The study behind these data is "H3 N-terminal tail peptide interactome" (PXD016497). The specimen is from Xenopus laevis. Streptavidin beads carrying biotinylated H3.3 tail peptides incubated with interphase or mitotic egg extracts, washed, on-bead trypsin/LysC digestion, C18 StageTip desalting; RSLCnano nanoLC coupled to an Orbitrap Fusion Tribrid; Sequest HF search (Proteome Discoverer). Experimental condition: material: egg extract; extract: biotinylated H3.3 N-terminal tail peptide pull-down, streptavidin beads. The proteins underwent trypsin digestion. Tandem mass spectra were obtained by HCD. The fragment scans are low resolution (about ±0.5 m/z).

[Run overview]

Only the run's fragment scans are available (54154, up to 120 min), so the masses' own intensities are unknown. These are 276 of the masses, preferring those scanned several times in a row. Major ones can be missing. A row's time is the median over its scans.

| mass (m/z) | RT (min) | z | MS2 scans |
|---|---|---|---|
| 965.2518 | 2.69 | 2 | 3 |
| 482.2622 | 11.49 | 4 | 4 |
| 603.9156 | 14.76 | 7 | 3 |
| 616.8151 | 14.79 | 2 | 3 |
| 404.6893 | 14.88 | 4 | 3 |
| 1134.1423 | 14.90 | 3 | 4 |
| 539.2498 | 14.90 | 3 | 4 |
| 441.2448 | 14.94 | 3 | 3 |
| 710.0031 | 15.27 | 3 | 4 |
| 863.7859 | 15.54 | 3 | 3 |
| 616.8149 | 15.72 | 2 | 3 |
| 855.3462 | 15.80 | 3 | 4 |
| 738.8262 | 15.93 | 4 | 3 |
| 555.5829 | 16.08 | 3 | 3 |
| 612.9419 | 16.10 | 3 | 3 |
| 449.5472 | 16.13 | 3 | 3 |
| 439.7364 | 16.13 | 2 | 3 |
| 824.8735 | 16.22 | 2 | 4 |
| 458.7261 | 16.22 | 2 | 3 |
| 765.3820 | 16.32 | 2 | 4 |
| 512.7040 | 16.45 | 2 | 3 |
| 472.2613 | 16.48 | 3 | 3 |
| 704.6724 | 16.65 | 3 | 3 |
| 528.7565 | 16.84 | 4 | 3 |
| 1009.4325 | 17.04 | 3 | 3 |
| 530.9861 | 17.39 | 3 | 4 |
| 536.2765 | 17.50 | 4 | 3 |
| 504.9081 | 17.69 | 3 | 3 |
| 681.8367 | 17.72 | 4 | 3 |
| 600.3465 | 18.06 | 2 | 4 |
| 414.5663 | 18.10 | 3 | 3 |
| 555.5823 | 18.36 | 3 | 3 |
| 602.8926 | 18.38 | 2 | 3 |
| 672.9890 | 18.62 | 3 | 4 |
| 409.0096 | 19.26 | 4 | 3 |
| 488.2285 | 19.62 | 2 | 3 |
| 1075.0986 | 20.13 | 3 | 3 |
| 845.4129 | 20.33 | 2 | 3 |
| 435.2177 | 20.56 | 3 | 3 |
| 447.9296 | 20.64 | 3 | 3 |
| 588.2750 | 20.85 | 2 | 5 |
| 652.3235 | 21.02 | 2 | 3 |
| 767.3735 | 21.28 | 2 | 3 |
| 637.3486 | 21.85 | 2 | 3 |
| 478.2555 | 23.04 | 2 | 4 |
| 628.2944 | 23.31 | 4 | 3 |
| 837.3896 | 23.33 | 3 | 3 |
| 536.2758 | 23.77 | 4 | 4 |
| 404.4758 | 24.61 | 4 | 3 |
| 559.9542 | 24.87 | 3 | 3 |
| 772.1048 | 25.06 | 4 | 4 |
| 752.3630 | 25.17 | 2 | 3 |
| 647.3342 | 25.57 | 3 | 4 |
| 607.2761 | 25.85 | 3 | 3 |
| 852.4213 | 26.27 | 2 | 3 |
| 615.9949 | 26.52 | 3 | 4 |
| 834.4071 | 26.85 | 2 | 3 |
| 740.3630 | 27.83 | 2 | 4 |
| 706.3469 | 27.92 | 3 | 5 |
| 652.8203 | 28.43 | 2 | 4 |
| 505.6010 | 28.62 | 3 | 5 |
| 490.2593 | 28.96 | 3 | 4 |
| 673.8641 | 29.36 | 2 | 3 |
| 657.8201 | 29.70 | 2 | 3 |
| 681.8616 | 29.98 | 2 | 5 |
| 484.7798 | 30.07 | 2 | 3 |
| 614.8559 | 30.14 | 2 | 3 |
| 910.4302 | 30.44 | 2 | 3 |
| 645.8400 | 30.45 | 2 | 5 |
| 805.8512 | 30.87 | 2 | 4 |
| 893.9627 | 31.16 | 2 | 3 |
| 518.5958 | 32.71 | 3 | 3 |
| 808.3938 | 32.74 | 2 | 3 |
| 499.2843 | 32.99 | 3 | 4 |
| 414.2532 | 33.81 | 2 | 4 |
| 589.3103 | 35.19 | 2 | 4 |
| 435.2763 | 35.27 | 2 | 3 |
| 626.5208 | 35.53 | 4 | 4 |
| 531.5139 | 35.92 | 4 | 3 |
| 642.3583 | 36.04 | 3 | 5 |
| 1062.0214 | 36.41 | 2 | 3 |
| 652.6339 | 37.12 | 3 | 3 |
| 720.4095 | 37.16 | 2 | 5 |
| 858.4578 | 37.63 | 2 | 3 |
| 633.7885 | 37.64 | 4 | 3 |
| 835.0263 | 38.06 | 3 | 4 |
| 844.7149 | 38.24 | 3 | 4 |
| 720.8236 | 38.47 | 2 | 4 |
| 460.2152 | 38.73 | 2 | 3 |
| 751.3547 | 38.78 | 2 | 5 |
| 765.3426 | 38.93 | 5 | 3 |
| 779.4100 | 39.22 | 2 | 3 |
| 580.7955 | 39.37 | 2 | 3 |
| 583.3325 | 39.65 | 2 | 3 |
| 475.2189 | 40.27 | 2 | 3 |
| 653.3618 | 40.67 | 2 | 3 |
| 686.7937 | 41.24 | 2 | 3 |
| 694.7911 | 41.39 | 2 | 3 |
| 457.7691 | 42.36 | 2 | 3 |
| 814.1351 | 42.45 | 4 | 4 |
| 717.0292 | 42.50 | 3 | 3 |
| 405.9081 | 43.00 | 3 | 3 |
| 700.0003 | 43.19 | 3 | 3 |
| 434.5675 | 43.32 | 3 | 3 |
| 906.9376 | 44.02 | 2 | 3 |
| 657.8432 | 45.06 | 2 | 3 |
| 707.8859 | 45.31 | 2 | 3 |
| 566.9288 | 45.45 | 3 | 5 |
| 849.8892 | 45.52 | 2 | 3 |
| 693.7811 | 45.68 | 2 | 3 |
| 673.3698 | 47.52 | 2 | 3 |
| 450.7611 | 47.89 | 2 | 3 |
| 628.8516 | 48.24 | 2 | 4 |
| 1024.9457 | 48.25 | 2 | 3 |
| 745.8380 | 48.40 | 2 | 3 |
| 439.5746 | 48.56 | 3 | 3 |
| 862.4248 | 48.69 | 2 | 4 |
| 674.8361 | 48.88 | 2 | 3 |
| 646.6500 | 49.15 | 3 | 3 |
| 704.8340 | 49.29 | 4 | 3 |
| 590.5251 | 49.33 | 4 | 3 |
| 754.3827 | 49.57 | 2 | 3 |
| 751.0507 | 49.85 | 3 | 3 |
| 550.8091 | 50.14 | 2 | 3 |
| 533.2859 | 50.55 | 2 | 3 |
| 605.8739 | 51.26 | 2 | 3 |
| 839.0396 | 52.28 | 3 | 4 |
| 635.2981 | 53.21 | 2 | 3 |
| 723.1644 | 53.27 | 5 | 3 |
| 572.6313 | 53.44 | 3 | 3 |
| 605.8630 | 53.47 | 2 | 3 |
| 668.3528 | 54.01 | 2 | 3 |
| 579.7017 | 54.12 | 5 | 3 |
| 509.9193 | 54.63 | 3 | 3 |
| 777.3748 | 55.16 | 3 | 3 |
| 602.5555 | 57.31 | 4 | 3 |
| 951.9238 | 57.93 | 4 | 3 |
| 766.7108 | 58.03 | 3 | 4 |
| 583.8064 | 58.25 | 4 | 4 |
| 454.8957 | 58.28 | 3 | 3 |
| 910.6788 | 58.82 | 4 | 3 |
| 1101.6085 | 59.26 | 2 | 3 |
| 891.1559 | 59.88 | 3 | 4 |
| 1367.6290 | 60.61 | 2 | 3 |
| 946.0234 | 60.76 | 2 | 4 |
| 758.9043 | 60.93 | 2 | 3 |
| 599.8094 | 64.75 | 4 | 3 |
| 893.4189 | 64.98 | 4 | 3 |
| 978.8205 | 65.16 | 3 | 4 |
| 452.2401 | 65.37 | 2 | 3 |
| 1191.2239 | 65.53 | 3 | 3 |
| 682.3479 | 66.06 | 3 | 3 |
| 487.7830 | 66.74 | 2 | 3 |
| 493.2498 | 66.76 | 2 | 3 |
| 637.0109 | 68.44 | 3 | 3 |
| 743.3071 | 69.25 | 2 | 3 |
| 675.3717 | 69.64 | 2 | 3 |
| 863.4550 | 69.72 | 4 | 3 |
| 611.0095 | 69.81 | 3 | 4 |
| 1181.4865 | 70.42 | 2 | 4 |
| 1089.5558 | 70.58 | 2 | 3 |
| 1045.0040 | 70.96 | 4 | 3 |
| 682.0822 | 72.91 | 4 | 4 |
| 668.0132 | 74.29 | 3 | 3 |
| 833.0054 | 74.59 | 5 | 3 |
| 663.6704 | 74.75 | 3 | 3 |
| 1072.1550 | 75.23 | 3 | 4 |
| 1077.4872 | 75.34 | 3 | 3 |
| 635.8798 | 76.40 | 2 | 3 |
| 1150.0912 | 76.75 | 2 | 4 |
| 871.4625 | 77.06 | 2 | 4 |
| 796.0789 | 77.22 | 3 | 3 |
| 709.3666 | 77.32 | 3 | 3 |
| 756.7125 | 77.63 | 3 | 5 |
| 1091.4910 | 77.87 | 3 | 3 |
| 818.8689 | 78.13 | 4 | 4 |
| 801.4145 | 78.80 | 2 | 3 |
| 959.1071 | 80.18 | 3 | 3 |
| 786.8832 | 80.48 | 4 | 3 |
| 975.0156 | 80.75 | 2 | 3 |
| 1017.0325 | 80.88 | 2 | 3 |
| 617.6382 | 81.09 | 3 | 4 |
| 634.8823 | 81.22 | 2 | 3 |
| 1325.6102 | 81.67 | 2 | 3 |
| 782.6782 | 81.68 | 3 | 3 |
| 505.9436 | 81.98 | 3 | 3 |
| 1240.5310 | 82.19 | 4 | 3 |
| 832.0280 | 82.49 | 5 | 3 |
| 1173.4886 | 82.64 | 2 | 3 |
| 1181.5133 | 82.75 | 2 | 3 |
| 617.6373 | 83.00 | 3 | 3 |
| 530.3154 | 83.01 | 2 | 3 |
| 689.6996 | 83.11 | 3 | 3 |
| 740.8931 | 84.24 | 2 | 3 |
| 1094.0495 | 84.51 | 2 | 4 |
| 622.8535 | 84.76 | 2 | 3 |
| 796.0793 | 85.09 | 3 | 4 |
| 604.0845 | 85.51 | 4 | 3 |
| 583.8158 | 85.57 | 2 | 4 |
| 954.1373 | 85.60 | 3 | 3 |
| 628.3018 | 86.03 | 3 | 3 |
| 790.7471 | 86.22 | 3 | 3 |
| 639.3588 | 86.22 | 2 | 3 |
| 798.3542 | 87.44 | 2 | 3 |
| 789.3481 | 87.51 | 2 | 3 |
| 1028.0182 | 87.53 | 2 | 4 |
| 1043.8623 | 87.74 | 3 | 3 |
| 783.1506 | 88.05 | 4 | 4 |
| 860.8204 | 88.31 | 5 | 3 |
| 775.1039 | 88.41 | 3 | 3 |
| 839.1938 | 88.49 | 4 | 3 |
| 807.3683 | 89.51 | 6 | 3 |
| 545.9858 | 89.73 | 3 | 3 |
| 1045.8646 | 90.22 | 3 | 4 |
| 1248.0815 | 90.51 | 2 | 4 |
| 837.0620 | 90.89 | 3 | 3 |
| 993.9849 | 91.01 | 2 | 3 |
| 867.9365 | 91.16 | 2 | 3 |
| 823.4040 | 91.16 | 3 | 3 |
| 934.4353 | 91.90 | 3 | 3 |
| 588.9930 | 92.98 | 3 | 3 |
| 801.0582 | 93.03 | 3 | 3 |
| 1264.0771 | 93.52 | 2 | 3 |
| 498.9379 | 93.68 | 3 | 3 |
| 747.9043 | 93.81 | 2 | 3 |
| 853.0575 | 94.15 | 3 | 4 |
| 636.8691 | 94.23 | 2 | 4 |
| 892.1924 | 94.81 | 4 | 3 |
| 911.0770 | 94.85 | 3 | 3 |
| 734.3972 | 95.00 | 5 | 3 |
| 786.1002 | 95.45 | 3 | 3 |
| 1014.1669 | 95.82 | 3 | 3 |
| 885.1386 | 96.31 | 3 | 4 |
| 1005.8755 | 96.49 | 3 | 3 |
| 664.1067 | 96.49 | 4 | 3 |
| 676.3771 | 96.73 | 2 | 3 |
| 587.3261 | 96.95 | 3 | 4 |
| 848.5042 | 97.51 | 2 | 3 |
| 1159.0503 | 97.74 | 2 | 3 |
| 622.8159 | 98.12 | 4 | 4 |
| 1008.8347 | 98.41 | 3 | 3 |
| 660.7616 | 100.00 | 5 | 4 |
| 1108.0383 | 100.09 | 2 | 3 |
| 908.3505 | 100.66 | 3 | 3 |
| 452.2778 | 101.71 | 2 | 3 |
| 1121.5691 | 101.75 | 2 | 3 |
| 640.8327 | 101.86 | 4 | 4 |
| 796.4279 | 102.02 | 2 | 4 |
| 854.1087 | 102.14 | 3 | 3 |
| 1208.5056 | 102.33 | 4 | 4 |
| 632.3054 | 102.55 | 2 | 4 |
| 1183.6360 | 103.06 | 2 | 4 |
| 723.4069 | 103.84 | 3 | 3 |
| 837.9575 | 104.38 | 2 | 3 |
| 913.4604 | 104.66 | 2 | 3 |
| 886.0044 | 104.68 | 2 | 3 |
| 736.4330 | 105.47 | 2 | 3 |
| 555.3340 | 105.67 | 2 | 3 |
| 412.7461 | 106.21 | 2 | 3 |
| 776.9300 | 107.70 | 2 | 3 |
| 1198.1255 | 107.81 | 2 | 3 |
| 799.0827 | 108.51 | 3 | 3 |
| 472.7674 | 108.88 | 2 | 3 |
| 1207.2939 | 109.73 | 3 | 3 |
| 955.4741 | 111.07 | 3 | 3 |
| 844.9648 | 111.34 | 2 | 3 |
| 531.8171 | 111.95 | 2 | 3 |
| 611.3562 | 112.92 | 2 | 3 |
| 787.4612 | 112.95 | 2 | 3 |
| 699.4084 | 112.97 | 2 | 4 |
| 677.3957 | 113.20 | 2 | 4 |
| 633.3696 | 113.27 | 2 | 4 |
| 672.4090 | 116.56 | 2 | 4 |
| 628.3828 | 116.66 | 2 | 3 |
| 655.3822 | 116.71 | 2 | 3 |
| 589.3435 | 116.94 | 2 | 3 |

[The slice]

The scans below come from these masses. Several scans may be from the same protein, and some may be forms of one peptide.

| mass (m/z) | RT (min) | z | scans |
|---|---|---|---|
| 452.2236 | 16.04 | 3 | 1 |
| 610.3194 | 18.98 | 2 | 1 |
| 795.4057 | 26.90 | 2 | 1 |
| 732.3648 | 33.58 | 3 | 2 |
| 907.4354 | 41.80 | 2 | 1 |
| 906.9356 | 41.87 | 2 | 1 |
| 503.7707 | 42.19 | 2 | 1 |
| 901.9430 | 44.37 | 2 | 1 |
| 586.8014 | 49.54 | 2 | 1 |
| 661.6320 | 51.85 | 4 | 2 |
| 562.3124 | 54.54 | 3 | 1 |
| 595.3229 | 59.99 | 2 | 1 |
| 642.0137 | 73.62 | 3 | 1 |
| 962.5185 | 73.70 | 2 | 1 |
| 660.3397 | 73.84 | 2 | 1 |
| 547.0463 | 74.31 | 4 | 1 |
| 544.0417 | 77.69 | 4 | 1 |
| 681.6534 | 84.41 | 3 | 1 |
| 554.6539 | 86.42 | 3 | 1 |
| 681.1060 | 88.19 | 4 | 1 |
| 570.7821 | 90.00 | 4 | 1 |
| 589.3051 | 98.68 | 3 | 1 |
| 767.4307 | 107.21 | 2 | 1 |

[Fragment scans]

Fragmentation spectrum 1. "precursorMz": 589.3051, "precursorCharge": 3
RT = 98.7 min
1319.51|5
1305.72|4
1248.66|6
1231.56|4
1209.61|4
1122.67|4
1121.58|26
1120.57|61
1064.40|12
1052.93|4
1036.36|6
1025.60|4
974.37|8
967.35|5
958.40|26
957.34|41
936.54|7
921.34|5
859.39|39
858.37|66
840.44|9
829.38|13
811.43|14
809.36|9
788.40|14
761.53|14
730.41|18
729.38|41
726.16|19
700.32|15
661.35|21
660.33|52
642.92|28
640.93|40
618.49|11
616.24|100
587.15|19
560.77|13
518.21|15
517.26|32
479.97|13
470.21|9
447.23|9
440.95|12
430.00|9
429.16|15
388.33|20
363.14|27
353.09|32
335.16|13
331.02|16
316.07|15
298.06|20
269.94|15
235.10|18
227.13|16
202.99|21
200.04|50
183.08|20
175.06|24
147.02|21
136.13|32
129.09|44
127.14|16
ID: EDAMAQYVELVEKLK (secure)
Source protein: Acyl-CoA-binding domain-containing protein 5 (dbi.S, Q6GND4)
Peak labels: 147.02: y1; 388.33: y3; 517.26: y4; 616.24: y5; 729.38: y6; 858.37: y7; 957.34: y8; 1120.57: y9; 560.77: y9++; 1248.66: y10; 660.33: y11++; 726.16: y12++; 761.53: y13++; 316.07: b3; 809.36: b7; 129.09: y1-H2O; 840.44: y7-H2O; 470.21: y8-H2O++; 298.06: b3-H2O; 136.13: Y immonium; 730.41: y6 iso1; 859.39: y7 iso1; 958.40: y8 iso1; 1121.58: y9 iso1

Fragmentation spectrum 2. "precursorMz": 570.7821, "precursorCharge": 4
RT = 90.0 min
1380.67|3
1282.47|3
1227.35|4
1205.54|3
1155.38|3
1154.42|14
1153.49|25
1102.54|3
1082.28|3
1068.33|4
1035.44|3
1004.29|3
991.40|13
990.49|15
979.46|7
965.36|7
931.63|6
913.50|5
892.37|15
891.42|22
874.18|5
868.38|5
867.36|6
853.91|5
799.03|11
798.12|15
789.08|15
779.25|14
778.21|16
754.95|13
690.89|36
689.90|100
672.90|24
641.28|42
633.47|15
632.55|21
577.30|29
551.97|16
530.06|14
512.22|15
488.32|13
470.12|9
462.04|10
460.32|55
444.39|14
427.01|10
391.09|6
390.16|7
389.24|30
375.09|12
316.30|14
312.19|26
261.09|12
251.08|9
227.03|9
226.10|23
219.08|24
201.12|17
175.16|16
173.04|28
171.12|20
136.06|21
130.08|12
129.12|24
ID: DMQSLDVLPQYVLHEAEHR (secure)
Source protein: Cytoplasmic tRNA 2-thiolation protein 2-A (ctu2-a, Q08B12)
Peak labels: 175.16: y1; 312.19: y2; 512.22: y4; 641.28: y5; 778.21: y6; 891.42: y7; 990.49: y8; 1153.49: y9; 577.30: y9++; 689.90: y11++; 460.32: y11+++; 853.91: y14++; 375.09: b3; 462.04: b4; 219.08: a2; 136.06: Y immonium; 892.37: y7 iso1; 1154.42: y9 iso1

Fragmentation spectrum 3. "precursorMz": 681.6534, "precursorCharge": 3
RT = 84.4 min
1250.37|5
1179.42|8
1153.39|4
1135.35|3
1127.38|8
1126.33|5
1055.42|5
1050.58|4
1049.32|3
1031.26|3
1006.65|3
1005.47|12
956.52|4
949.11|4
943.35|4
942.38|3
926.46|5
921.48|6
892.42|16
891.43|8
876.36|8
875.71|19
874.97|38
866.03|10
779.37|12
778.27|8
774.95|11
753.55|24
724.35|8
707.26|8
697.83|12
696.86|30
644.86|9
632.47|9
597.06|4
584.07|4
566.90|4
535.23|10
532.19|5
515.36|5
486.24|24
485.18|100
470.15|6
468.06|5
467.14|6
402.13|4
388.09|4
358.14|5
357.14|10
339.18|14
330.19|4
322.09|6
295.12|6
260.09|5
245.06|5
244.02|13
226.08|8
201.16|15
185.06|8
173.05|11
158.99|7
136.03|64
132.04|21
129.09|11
ID: SLTTGHDDVEAHELWGYL (secure)
Source protein: Starch-binding domain-containing protein 1 (XELAEV_18005855mg, A0A974E027)
Peak labels: 132.04: y1; 295.12: y2; 201.16: b2; 357.14: b7++; 926.46: b9; 1055.42: b10; 1126.33: b11; 632.47: b12++; 696.86: b13++; 753.55: b14++; 874.97: b16++; 956.52: b17++; 866.03: b16-H2O++; 173.05: a2; 136.03: Y immonium; 158.99: W immonium

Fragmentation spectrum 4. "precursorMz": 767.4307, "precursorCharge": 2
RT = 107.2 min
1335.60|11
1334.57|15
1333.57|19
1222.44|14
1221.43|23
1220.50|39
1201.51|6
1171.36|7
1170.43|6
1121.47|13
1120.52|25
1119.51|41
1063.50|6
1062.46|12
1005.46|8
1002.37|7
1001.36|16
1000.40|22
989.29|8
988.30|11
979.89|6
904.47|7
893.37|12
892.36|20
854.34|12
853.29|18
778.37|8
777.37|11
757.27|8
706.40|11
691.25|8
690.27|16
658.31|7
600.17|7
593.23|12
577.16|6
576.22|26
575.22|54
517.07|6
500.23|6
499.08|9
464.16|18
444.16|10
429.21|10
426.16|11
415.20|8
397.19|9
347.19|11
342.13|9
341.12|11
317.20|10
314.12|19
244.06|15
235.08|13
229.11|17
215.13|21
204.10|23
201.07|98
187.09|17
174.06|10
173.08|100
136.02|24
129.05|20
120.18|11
ID: TVLTGGLDALEFIGK (secure)
Source protein: protein NOXP20 isoform X1 (fam114a1.L, A0A1L8HTP8)
Peak labels: 204.10: y2; 317.20: y3; 464.16: y4; 593.23: y5; 706.40: y6; 777.37: y7; 892.36: y8; 1005.46: y9; 1062.46: y10; 1119.51: y11; 1220.50: y12; 1333.57: y13; 201.07: b2; 314.12: b3; 415.20: b4; 757.27: b8; 129.05: y1-H2O; 187.09: y2-NH3; 575.22: y5-H2O; 658.31: y13-H2O++; 397.19: b4-H2O; 173.08: a2; 444.16: a5; 893.37: y8 iso1; 1063.50: y10 iso1; 1120.52: y11 iso1; 1221.43: y12 iso1; 1334.57: y13 iso1

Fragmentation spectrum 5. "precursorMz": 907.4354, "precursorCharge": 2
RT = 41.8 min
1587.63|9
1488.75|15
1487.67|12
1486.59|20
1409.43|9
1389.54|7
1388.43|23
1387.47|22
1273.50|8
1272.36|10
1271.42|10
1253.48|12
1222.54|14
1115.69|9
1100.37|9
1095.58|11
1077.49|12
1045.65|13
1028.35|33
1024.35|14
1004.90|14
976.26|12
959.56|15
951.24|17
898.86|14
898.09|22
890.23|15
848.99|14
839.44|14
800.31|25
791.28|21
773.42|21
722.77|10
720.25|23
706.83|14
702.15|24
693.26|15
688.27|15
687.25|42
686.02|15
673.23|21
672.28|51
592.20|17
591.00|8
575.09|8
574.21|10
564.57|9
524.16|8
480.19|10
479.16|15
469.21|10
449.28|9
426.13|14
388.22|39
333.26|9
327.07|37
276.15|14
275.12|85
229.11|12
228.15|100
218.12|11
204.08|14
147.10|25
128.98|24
ID: VQVVDDELDQPNQEGK selected as M+1 (secure)
Source protein: LOC100037013 protein (LOC100037013, A1L3H9)
Peak labels: 147.10: y1; 204.08: y2; 333.26: y3; 672.28: y6; 800.31: y7; 1028.35: y9; 1272.36: y11; 1387.47: y12; 1486.59: y13; 228.15: b2; 327.07: b3; 426.13: b4; 128.98: y1-H2O; 524.16: b5-NH3; 898.09: precursor-H2O++; 673.23: y6 iso1; 1273.50: y11 iso1; 1388.43: y12 iso1; 1487.67: y13 iso1

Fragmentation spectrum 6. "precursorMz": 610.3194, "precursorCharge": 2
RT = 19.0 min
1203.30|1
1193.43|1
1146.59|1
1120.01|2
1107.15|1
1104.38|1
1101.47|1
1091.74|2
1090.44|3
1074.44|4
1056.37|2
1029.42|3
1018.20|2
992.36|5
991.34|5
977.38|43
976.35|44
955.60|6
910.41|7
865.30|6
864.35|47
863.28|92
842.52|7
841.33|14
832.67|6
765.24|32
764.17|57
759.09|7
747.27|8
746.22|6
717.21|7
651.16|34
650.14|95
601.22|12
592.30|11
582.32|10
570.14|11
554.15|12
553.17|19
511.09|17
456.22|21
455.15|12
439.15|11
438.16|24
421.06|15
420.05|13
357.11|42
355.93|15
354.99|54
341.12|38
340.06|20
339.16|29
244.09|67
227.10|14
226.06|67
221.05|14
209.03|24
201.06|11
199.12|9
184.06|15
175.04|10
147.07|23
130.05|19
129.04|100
ID: DKIVNPDQYK (secure)
Source protein: protein deglycase (park7.S, Q6DKB1)
Peak labels: 147.07: y1; 553.17: y4; 650.14: y5; 764.17: y6; 863.28: y7; 976.35: y8; 244.09: b2; 357.11: b3; 456.22: b4; 570.14: b5; 910.41: b8; 129.04: y1-H2O; 420.05: y3-H2O; 421.06: y3-NH3; 746.22: y6-H2O; 747.27: y6-NH3; 226.06: b2-H2O; 339.16: b3-H2O; 1056.37: b9-NH3; 438.16: y3 or b4-H2O; 601.22: precursor-H2O++; 651.16: y5 iso1; 765.24: y6 iso1; 864.35: y7 iso1

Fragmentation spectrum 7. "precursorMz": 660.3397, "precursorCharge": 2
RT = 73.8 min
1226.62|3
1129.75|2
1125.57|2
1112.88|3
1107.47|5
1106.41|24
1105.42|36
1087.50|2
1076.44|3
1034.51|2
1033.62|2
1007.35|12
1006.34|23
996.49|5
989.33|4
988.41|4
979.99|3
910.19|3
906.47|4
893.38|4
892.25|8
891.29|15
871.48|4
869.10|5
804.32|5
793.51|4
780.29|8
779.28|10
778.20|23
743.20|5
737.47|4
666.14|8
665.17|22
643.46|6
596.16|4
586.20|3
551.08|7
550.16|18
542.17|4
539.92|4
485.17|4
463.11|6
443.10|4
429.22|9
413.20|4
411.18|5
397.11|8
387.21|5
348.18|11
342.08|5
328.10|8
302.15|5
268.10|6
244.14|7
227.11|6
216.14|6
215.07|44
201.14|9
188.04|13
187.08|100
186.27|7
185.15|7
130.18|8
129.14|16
ID: TIVDLLDSDGSGK (secure)
Source protein: Calpain-2 catalytic subunit (capn2.L, Q6P415)
Peak labels: 348.18: y4; 463.11: y5; 550.16: y6; 665.17: y7; 778.20: y8; 891.29: y9; 1006.34: y10; 1105.42: y11; 215.07: b2; 429.22: b4; 542.17: b5; 129.14: y1-H2O; 988.41: y10-H2O; 989.33: y10-NH3; 1087.50: y11-H2O; 411.18: b4-H2O; 187.08: a2; 551.08: y6 iso1; 666.14: y7 iso1; 779.28: y8 iso1; 892.25: y9 iso1; 1007.35: y10 iso1; 1106.41: y11 iso1

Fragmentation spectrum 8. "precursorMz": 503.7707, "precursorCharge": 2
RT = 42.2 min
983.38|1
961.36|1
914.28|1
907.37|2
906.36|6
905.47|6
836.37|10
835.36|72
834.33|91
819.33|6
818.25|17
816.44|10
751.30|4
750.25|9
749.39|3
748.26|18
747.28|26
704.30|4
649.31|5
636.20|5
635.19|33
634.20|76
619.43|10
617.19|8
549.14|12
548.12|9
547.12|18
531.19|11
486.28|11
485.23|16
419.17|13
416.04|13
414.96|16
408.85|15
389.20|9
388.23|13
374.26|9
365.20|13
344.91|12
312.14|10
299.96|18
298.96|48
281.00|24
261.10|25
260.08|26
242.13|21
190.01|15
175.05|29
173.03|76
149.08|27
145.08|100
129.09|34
ID: TASLSQMLR (secure)
Source protein: protein NOXP20 isoform X1 (fam114a1.L, A0A1L8HTP8)
Peak labels: 175.05: y1; 419.17: y3; 547.12: y4; 634.20: y5; 747.28: y6; 374.26: y6++; 834.33: y7; 905.47: y8; 173.03: b2; 260.08: b3; 617.19: y5-NH3; 242.13: b3-H2O; 145.08: a2; 635.19: y5 iso1

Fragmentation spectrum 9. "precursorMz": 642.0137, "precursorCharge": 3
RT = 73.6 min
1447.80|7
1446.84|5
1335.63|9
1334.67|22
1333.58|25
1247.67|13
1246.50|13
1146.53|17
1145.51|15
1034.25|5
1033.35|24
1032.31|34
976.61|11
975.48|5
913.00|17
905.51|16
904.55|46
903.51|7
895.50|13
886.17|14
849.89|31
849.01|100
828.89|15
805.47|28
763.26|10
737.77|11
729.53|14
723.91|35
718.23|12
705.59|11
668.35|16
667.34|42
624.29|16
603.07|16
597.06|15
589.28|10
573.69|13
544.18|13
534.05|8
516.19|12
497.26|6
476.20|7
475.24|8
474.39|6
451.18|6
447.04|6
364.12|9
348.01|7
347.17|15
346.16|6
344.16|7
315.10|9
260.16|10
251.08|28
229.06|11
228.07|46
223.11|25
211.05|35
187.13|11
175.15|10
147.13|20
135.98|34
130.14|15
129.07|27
ID: VQSYLSTLGEKELESLK (secure)
Source protein: protein NOXP20 isoform X1 (fam114a1.L, A0A1L8HTP8)
Peak labels: 147.13: y1; 260.16: y2; 347.17: y3; 589.28: y5; 718.23: y6; 975.48: y8; 1032.31: y9; 1145.51: y10; 573.69: y10++; 1246.50: y11; 624.29: y11++; 1333.58: y12; 667.34: y12++; 1446.84: y13; 723.91: y13++; 805.47: y14++; 849.01: y15++; 913.00: y16++; 228.07: b2; 315.10: b3; 447.04: b8++; 475.24: b9++; 129.07: y1-H2O; 211.05: b2-NH3; 135.98: Y immonium; 1033.35: y9 iso1; 1334.67: y12 iso1

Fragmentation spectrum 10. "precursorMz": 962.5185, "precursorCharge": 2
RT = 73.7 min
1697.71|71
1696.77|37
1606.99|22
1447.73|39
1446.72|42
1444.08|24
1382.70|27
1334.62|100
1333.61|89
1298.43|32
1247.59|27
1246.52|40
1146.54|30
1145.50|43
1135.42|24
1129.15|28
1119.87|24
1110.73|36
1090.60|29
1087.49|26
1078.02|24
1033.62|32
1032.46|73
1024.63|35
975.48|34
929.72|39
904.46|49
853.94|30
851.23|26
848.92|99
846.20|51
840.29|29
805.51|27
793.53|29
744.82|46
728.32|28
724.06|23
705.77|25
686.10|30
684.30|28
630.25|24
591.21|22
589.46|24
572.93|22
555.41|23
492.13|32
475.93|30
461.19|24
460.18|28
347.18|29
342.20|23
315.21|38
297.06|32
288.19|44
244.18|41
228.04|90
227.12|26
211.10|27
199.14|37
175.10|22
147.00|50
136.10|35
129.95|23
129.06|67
Same neutral mass as scan 9, in a different charge state and at about the same time. Shared peaks include that scan's y9, y10, y11, y12, y13, y13++, y14++ and y15++.
ID: VQSYLSTLGEKELESLK (secure)
Source protein: protein NOXP20 isoform X1 (fam114a1.L, A0A1L8HTP8)
Peak labels: 147.00: y1; 347.18: y3; 846.20: y7; 975.48: y8; 1032.46: y9; 1145.50: y10; 1246.52: y11; 1333.61: y12; 1446.72: y13; 724.06: y13++; 805.51: y14++; 1696.77: y15; 848.92: y15++; 228.04: b2; 315.21: b3; 591.21: b5; 129.06: y1-H2O; 211.10: b2-NH3; 297.06: b3-H2O; 460.18: b4-H2O; 136.10: Y immonium; 1033.62: y9 iso1; 1146.54: y10 iso1; 1247.59: y11 iso1; 1447.73: y13 iso1

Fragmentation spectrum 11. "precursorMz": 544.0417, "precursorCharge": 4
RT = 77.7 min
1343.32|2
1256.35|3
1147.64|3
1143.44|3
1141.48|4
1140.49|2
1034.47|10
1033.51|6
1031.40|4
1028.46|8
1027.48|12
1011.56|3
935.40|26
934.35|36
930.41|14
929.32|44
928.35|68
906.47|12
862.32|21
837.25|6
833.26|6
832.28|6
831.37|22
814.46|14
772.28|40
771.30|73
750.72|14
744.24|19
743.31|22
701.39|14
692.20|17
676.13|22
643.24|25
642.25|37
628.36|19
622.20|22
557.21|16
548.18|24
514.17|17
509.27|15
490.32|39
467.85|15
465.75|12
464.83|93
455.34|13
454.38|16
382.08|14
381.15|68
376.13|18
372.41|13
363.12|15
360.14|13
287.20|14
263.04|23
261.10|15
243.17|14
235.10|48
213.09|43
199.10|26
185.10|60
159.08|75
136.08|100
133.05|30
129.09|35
ID: FRLPAGEYVIVPSTFDPHK (secure)
Source protein: Calpain-2 catalytic subunit (capn2.L, Q6P415)
Peak labels: 381.15: y3; 643.24: y5; 744.24: y6; 831.37: y7; 928.35: y8; 464.83: y8++; 1027.48: y9; 1140.49: y10; 642.25: b6; 771.30: b7; 934.35: b8; 467.85: b8++; 1033.51: b9; 129.09: y1-H2O; 363.12: y3-H2O; 743.31: a7; 514.17: b4 or y9++; 136.08: Y immonium; 382.08: y3 iso1; 772.28: b7 iso1; 832.28: y7 iso1; 929.32: y8 iso1; 1028.46: y9 iso1

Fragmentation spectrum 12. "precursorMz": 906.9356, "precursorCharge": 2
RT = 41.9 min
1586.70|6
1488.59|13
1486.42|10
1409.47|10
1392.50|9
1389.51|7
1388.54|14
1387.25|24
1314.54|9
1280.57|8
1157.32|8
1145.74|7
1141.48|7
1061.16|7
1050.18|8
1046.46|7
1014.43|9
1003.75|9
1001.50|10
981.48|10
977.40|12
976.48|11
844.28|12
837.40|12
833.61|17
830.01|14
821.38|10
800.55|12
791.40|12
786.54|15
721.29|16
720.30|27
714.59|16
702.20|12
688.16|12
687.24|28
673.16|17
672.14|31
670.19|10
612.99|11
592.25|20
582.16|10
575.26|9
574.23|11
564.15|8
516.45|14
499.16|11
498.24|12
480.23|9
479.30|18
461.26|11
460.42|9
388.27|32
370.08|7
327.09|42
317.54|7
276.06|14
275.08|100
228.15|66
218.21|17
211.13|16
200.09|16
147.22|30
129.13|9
ID: VQVVDDELDQPNQEGK (secure)
Source protein: LOC100037013 protein (LOC100037013, A1L3H9)
Peak labels: 147.22: y1; 461.26: y4; 672.14: y6; 800.55: y7; 1157.32: y10; 1486.42: y13; 228.15: b2; 327.09: b3; 1141.48: b10; 129.13: y1-H2O; 211.13: b2-NH3; 200.09: a2; 673.16: y6 iso1

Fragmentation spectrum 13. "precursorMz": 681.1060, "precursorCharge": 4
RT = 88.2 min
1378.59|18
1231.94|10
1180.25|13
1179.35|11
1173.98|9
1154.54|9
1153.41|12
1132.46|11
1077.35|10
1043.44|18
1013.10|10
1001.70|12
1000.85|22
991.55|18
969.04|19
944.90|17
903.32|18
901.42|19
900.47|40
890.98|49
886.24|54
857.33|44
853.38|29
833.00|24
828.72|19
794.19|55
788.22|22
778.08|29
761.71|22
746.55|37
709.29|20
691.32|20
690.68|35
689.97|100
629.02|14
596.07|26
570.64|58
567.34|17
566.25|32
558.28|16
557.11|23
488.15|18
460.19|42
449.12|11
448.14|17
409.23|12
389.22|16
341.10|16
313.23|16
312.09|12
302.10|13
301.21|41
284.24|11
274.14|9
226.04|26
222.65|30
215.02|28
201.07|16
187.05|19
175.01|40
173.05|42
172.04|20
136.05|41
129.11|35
Relative to scan 2, this peptide measures about 441.30 Da heavier. Shared peaks include that scan's y1, y2, y6, y7, y9, y11++ and y11+++. Shifted by that mass: that scan's b4 to 903.32 (b8 here).
ID: LTVKDMQSLDVLPQYVLHEAEHR (secure)
Source protein: Cytoplasmic tRNA 2-thiolation protein 2-A (ctu2-a, Q08B12)
Peak labels: 175.01: y1; 312.09: y2; 778.08: y6; 890.98: y7; 1153.41: y9; 1378.59: y11; 689.97: y11++; 460.19: y11+++; 746.55: y12++; 853.38: y14++; 215.02: b2; 557.11: b5; 903.32: b8; 566.25: b10++; 886.24: b8-NH3; 857.33: b15-H2O++; 187.05: a2; 788.22: a7; 136.05: Y immonium; 1154.54: y9 iso1

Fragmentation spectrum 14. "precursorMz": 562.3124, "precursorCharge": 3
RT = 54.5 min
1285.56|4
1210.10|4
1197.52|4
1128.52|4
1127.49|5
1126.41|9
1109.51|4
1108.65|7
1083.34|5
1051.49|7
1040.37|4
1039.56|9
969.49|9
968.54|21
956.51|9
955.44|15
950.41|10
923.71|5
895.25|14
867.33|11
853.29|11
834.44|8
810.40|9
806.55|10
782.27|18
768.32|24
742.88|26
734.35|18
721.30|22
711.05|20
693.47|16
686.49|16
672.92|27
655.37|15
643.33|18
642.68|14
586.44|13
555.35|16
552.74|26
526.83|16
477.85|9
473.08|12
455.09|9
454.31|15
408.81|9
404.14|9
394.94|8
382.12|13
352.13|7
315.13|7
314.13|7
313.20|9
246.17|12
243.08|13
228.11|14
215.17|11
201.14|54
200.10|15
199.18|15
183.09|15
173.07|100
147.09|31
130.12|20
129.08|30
ID: SILSSASATVGHGISAVK (secure)
Source protein: protein NOXP20 isoform X1 (fam114a1.L, A0A1L8HTP8)
Peak labels: 147.09: y1; 246.17: y2; 404.14: y4; 768.32: y8; 968.54: y10; 1039.56: y11; 1197.52: y13; 643.33: y14++; 686.49: y15++; 742.88: y16++; 201.14: b2; 129.08: y1-H2O; 228.11: y2-H2O; 693.47: y7-H2O; 1108.65: y12-H2O; 183.09: b2-H2O; 173.07: a2; 969.49: y10 iso1; 1040.37: y11 iso1; 1109.51: y12-H2O iso1

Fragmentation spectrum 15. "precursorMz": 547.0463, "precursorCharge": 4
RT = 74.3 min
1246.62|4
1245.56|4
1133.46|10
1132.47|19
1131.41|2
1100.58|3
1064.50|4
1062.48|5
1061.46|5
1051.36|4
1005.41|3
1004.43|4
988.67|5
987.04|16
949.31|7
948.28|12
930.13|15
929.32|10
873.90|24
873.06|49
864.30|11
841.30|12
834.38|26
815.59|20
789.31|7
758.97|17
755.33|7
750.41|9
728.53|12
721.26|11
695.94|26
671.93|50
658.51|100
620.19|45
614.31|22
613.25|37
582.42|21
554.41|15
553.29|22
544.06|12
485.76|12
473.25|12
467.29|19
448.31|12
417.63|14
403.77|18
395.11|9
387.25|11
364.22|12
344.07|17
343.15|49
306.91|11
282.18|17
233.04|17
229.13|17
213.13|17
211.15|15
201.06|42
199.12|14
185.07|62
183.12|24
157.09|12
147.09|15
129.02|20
ID: VLDLDLFREDKGGNPELVR (secure)
Source protein: Serine--tRNA ligase, cytoplasmic (sars1.S, A0A1L8H748)
Peak labels: 387.25: y3; 613.25: y5; 364.22: y6++; 841.30: y8; 485.76: y9++; 758.97: y13++; 815.59: y14++; 544.06: y14+++; 873.06: y15++; 582.42: y15+++; 929.32: y16++; 620.19: y16+++; 987.04: y17++; 658.51: y17+++; 213.13: b2; 157.09: y1-H2O; 185.07: a2

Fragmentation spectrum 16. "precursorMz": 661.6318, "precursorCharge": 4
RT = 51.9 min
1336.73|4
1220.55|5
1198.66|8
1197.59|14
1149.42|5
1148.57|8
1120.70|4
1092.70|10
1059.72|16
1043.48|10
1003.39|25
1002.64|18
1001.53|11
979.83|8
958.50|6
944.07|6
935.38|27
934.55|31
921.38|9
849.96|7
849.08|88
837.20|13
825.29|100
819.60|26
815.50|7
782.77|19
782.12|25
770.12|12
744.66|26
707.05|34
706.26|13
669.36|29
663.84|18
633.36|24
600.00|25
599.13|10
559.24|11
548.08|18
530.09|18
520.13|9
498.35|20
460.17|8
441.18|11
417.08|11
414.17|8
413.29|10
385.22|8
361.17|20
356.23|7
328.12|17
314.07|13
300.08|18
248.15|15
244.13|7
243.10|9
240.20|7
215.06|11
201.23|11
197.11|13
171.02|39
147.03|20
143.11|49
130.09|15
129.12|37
ID: VAELILHGQEVEKPVKDQAVVLTK (secure)
Source protein: protein NOXP20 isoform X1 (fam114a1.L, A0A1L8HTP8)
Peak labels: 147.03: y1; 248.15: y2; 361.17: y3; 460.17: y4; 559.24: y5; 1001.53: y9; 1197.59: y11; 663.84: y12++; 934.55: y17++; 1003.39: y18++; 669.36: y18+++; 1059.72: y19++; 707.05: y19+++; 744.66: y20+++; 782.12: y21+++; 825.29: y22+++; 849.08: y23+++; 171.02: b2; 300.08: b3; 413.29: b4; 1043.48: b19++; 1092.70: b20++; 129.12: y1-H2O; 815.50: b8-H2O; 143.11: a2; 385.22: a4; 498.35: a5

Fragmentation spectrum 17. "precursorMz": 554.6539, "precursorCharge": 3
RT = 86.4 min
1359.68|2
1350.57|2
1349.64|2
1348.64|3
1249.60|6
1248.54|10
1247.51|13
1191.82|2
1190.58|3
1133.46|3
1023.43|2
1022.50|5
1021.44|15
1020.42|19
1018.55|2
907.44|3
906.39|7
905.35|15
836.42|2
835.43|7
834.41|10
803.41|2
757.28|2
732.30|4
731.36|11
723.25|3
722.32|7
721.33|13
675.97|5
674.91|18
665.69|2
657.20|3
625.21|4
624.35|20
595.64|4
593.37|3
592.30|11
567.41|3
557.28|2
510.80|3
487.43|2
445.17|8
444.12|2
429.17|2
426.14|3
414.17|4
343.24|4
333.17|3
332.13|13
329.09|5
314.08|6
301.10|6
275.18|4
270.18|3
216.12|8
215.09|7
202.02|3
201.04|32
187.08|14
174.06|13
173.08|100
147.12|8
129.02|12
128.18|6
Compared with scan 4, the neutral mass is about 128.09 Da heavier. The peaks in common include that scan's b2 and b8. Moved by the same mass: that scan's y2 to 332.13 (y3 here), y3 to 445.17 (y4 here), y4 to 592.30 (y5 here), y5 to 721.33 (y6 here), y6 to 834.41 (y7 here).
ID: TVLTGGLDALEFIGKK (secure)
Source protein: protein NOXP20 isoform X1 (fam114a1.L, A0A1L8HTP8)
Peak labels: 147.12: y1; 275.18: y2; 332.13: y3; 445.17: y4; 592.30: y5; 721.33: y6; 834.41: y7; 905.35: y8; 1020.42: y9; 510.80: y9++; 1133.46: y10; 567.41: y10++; 1190.58: y11; 1247.51: y12; 1348.64: y13; 674.91: y13++; 731.36: y14++; 201.04: b2; 757.28: b8; 129.02: y1-H2O; 173.08: a2; 624.35: y12++ or b7-H2O; 593.37: y5 iso1; 835.43: y7 iso1; 906.39: y8 iso1; 1021.44: y9 iso1; 1248.54: y12 iso1; 1349.64: y13 iso1

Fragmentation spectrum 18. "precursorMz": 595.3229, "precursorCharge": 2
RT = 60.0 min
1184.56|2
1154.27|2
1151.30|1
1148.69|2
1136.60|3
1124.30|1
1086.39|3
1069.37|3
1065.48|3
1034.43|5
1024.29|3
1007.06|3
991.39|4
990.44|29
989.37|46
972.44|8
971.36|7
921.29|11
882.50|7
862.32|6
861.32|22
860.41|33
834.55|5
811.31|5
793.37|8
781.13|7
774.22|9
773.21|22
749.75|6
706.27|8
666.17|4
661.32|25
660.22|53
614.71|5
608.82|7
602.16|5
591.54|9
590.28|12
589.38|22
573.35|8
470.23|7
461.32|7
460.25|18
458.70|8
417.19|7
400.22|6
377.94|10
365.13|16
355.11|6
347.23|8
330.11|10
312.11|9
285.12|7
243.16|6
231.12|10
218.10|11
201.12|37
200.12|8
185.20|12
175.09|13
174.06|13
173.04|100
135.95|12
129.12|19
ID: SIESLAEITAR (secure)
Source protein: protein NOXP20 isoform X1 (fam114a1.L, A0A1L8HTP8)
Peak labels: 175.09: y1; 347.23: y3; 460.25: y4; 589.38: y5; 660.22: y6; 860.41: y8; 989.37: y9; 201.12: b2; 330.11: b3; 417.19: b4; 972.44: y9-NH3; 312.11: b3-H2O; 173.04: a2; 573.35: a6; 461.32: y4 iso1; 661.32: y6 iso1; 861.32: y8 iso1; 990.44: y9 iso1

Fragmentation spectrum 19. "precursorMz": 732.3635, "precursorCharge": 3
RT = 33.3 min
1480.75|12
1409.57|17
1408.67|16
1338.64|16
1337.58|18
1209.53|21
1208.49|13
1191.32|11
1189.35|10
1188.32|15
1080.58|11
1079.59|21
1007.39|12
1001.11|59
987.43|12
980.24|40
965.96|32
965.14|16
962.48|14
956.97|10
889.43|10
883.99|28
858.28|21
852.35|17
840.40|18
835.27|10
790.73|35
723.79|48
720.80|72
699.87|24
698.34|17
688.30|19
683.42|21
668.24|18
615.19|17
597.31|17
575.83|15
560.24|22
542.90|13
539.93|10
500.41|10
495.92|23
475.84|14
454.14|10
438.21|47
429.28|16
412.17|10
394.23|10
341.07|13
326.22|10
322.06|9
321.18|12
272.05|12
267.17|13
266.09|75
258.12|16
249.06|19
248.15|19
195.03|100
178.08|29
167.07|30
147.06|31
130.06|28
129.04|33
ID: GHAYSVTAAEEVQYRGSLEK (secure)
Source protein: Calpain-2 catalytic subunit (capn2.L, Q6P415)
Peak labels: 147.06: y1; 852.35: y7; 1079.59: y9; 1208.49: y10; 1337.58: y11; 1408.67: y12; 790.73: y14++; 883.99: y16++; 965.96: y17++; 1001.11: y18++; 195.03: b2; 266.09: b3; 429.28: b4; 615.19: b6; 394.23: b8++; 858.28: b9; 987.43: b10; 129.04: y1-H2O; 258.12: y2-H2O; 962.48: y8-H2O; 248.15: b3-H2O; 698.34: b7-H2O; 167.07: a2; 688.30: a7; 840.40: y15++ or b9-H2O; 1080.58: y9 iso1; 1338.64: y11 iso1; 1409.57: y12 iso1

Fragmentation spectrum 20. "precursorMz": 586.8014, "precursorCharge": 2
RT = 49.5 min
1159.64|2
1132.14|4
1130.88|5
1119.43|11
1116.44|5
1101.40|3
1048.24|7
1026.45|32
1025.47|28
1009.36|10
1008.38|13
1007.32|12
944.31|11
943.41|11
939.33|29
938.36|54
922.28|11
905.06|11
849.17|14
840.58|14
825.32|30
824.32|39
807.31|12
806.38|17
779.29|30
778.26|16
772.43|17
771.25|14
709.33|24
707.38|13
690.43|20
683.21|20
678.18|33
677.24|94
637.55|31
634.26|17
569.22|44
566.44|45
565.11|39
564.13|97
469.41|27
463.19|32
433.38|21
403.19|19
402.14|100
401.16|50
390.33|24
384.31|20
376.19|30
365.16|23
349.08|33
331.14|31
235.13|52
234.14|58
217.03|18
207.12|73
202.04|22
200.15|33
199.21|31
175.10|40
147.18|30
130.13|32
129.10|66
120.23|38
ID: FSNFLTSAASK (secure)
Source protein: protein NOXP20 isoform X1 (fam114a1.L, A0A1L8HTP8)
Peak labels: 147.18: y1; 234.14: y2; 376.19: y4; 463.19: y5; 564.13: y6; 677.24: y7; 824.32: y8; 938.36: y9; 1025.47: y10; 349.08: b3; 1026.45: b10; 129.10: y1-H2O; 806.38: y8-H2O; 331.14: b3-H2O; 779.29: b7-H2O; 922.28: b9-NH3; 207.12: a2; 217.03: b2-H2O or y2-NH3; 1008.38: b10-H2O or y10-NH3; 565.11: y6 iso1; 678.18: y7 iso1

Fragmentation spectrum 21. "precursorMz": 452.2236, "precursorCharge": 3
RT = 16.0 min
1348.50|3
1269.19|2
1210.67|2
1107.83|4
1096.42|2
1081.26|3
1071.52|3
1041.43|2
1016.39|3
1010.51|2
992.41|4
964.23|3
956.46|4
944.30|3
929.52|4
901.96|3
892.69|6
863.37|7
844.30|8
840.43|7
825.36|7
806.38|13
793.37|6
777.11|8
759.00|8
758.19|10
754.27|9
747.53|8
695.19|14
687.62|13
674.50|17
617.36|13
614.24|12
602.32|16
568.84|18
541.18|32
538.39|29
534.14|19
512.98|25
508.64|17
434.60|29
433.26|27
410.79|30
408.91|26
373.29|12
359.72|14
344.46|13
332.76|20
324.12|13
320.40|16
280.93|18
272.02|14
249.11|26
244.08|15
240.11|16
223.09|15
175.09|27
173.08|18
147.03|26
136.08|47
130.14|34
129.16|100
ID: no peptide assigned

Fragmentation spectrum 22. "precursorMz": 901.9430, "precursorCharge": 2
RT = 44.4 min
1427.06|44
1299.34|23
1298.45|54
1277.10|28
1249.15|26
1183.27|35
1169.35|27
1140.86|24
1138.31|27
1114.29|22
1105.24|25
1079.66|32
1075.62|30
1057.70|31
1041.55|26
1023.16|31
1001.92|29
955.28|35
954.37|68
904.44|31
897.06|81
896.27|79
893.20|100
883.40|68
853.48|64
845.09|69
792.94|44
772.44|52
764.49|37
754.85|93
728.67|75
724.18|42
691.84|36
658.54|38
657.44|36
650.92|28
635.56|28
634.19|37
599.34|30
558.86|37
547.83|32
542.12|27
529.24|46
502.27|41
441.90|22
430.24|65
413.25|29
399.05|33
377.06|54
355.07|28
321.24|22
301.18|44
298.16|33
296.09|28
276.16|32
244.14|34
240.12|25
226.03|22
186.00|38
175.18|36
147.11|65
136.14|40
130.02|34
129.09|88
ID: [Acetyl]-AALEERELSQEQTEK (secure)
Source protein: FAS-associated factor 2-A (faf2-a, Q6AZH6)
Peak labels: 147.11: y1; 276.16: y2; 377.06: y3; 634.19: y5; 298.16: b3; 954.37: b8; 1041.55: b9; 1169.35: b10; 1298.45: b11; 764.49: b13++; 129.09: y1-H2O; 893.20: precursor-H2O++; 955.28: b8 iso1; 1299.34: b11 iso1

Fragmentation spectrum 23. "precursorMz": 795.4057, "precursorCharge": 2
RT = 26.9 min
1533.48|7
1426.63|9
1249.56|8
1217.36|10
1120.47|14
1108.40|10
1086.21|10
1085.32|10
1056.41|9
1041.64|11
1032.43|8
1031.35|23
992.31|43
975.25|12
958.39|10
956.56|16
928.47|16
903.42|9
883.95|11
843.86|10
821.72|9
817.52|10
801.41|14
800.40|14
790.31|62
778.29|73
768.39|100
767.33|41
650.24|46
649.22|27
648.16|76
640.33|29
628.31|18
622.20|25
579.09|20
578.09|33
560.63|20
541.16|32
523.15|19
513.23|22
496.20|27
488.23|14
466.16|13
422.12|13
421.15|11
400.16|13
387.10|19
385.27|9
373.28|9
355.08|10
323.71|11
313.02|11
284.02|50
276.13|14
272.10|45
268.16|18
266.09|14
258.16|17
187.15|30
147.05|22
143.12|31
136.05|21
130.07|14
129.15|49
ID: ATISDAKLPDTDNTK (secure)
Source protein: Starch-binding domain-containing protein 1 (XELAEV_18005855mg, A0A974E027)
Peak labels: 147.05: y1; 578.09: y5; 790.31: y7; 903.42: y8; 1031.35: y9; 1217.36: y11; 373.28: b4; 488.23: b5; 800.40: b8; 129.15: y1-H2O; 268.16: b3-H2O; 355.08: b4-H2O; 541.16: b6-H2O; 1426.63: b14-NH3; 258.16: a3; 1032.43: y9 iso1

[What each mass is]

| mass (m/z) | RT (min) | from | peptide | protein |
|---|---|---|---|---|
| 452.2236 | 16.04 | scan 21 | unknown | - |
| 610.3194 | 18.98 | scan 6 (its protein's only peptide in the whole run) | DKIVNPDQYK | park7.S (rests on one peptide) |
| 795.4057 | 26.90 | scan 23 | ATISDAKLPDTDNTK | Starch-binding domain-containing protein 1 (A0A974E027) |
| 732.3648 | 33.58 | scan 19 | GHAYSVTAAEEVQYRGSLEK | capn2.L |
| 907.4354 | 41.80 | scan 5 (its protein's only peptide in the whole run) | VQVVDDELDQPNQEGK selected as M+1 | LOC100037013 protein (A1L3H9) (rests on one peptide) |
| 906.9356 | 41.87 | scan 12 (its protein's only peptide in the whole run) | VQVVDDELDQPNQEGK | LOC100037013 protein (A1L3H9) (rests on one peptide) |
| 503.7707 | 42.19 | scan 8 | TASLSQMLR | fam114a1.L |
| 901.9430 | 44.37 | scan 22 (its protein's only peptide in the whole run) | [Acetyl]-AALEERELSQEQTEK | faf2-a (rests on one peptide) |
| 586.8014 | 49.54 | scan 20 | FSNFLTSAASK | fam114a1.L |
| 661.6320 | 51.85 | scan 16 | VAELILHGQEVEKPVKDQAVVLTK | fam114a1.L |
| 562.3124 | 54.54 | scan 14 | SILSSASATVGHGISAVK | fam114a1.L |
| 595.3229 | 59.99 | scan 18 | SIESLAEITAR | fam114a1.L |
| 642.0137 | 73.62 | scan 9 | VQSYLSTLGEKELESLK | fam114a1.L |
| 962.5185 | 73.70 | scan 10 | VQSYLSTLGEKELESLK | fam114a1.L |
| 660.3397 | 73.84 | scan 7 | TIVDLLDSDGSGK | capn2.L |
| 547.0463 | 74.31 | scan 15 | VLDLDLFREDKGGNPELVR | sars1.S |
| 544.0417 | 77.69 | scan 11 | FRLPAGEYVIVPSTFDPHK | capn2.L |
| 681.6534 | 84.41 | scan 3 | SLTTGHDDVEAHELWGYL | Starch-binding domain-containing protein 1 (A0A974E027) |
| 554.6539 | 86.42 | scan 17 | TVLTGGLDALEFIGKK | fam114a1.L |
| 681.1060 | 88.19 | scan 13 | LTVKDMQSLDVLPQYVLHEAEHR | ctu2-a |
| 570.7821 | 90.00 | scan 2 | DMQSLDVLPQYVLHEAEHR | ctu2-a |
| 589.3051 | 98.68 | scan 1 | EDAMAQYVELVEKLK | dbi.S |
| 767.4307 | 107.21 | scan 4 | TVLTGGLDALEFIGK | fam114a1.L |

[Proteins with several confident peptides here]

- Scans 2 and 13: 2 peptides of Cytoplasmic tRNA 2-thiolation protein 2-A (ctu2-a, Q08B12). These scans cover residues 468-490 of its 512 residues.
- Scans 3 and 23: 2 peptides of Starch-binding domain-containing protein 1 (XELAEV_18005855mg, A0A974E027). These scans cover residues 281-295 and 386-403 of its 403 residues.
- Scans 4, 8, 9, 10, 14, 16, 17, 18 and 20: 8 peptides of protein NOXP20 isoform X1 (fam114a1.L, A0A1L8HTP8). These scans cover residues 108-125, 189-204, 226-234, 283-299, 410-420, 428-451 and 467-477 of its 524 residues.
- Scans 7, 11 and 19: 3 peptides of Calpain-2 catalytic subunit (capn2.L, Q6P415). These scans cover residues 261-280, 475-493 and 578-590 of its 699 residues.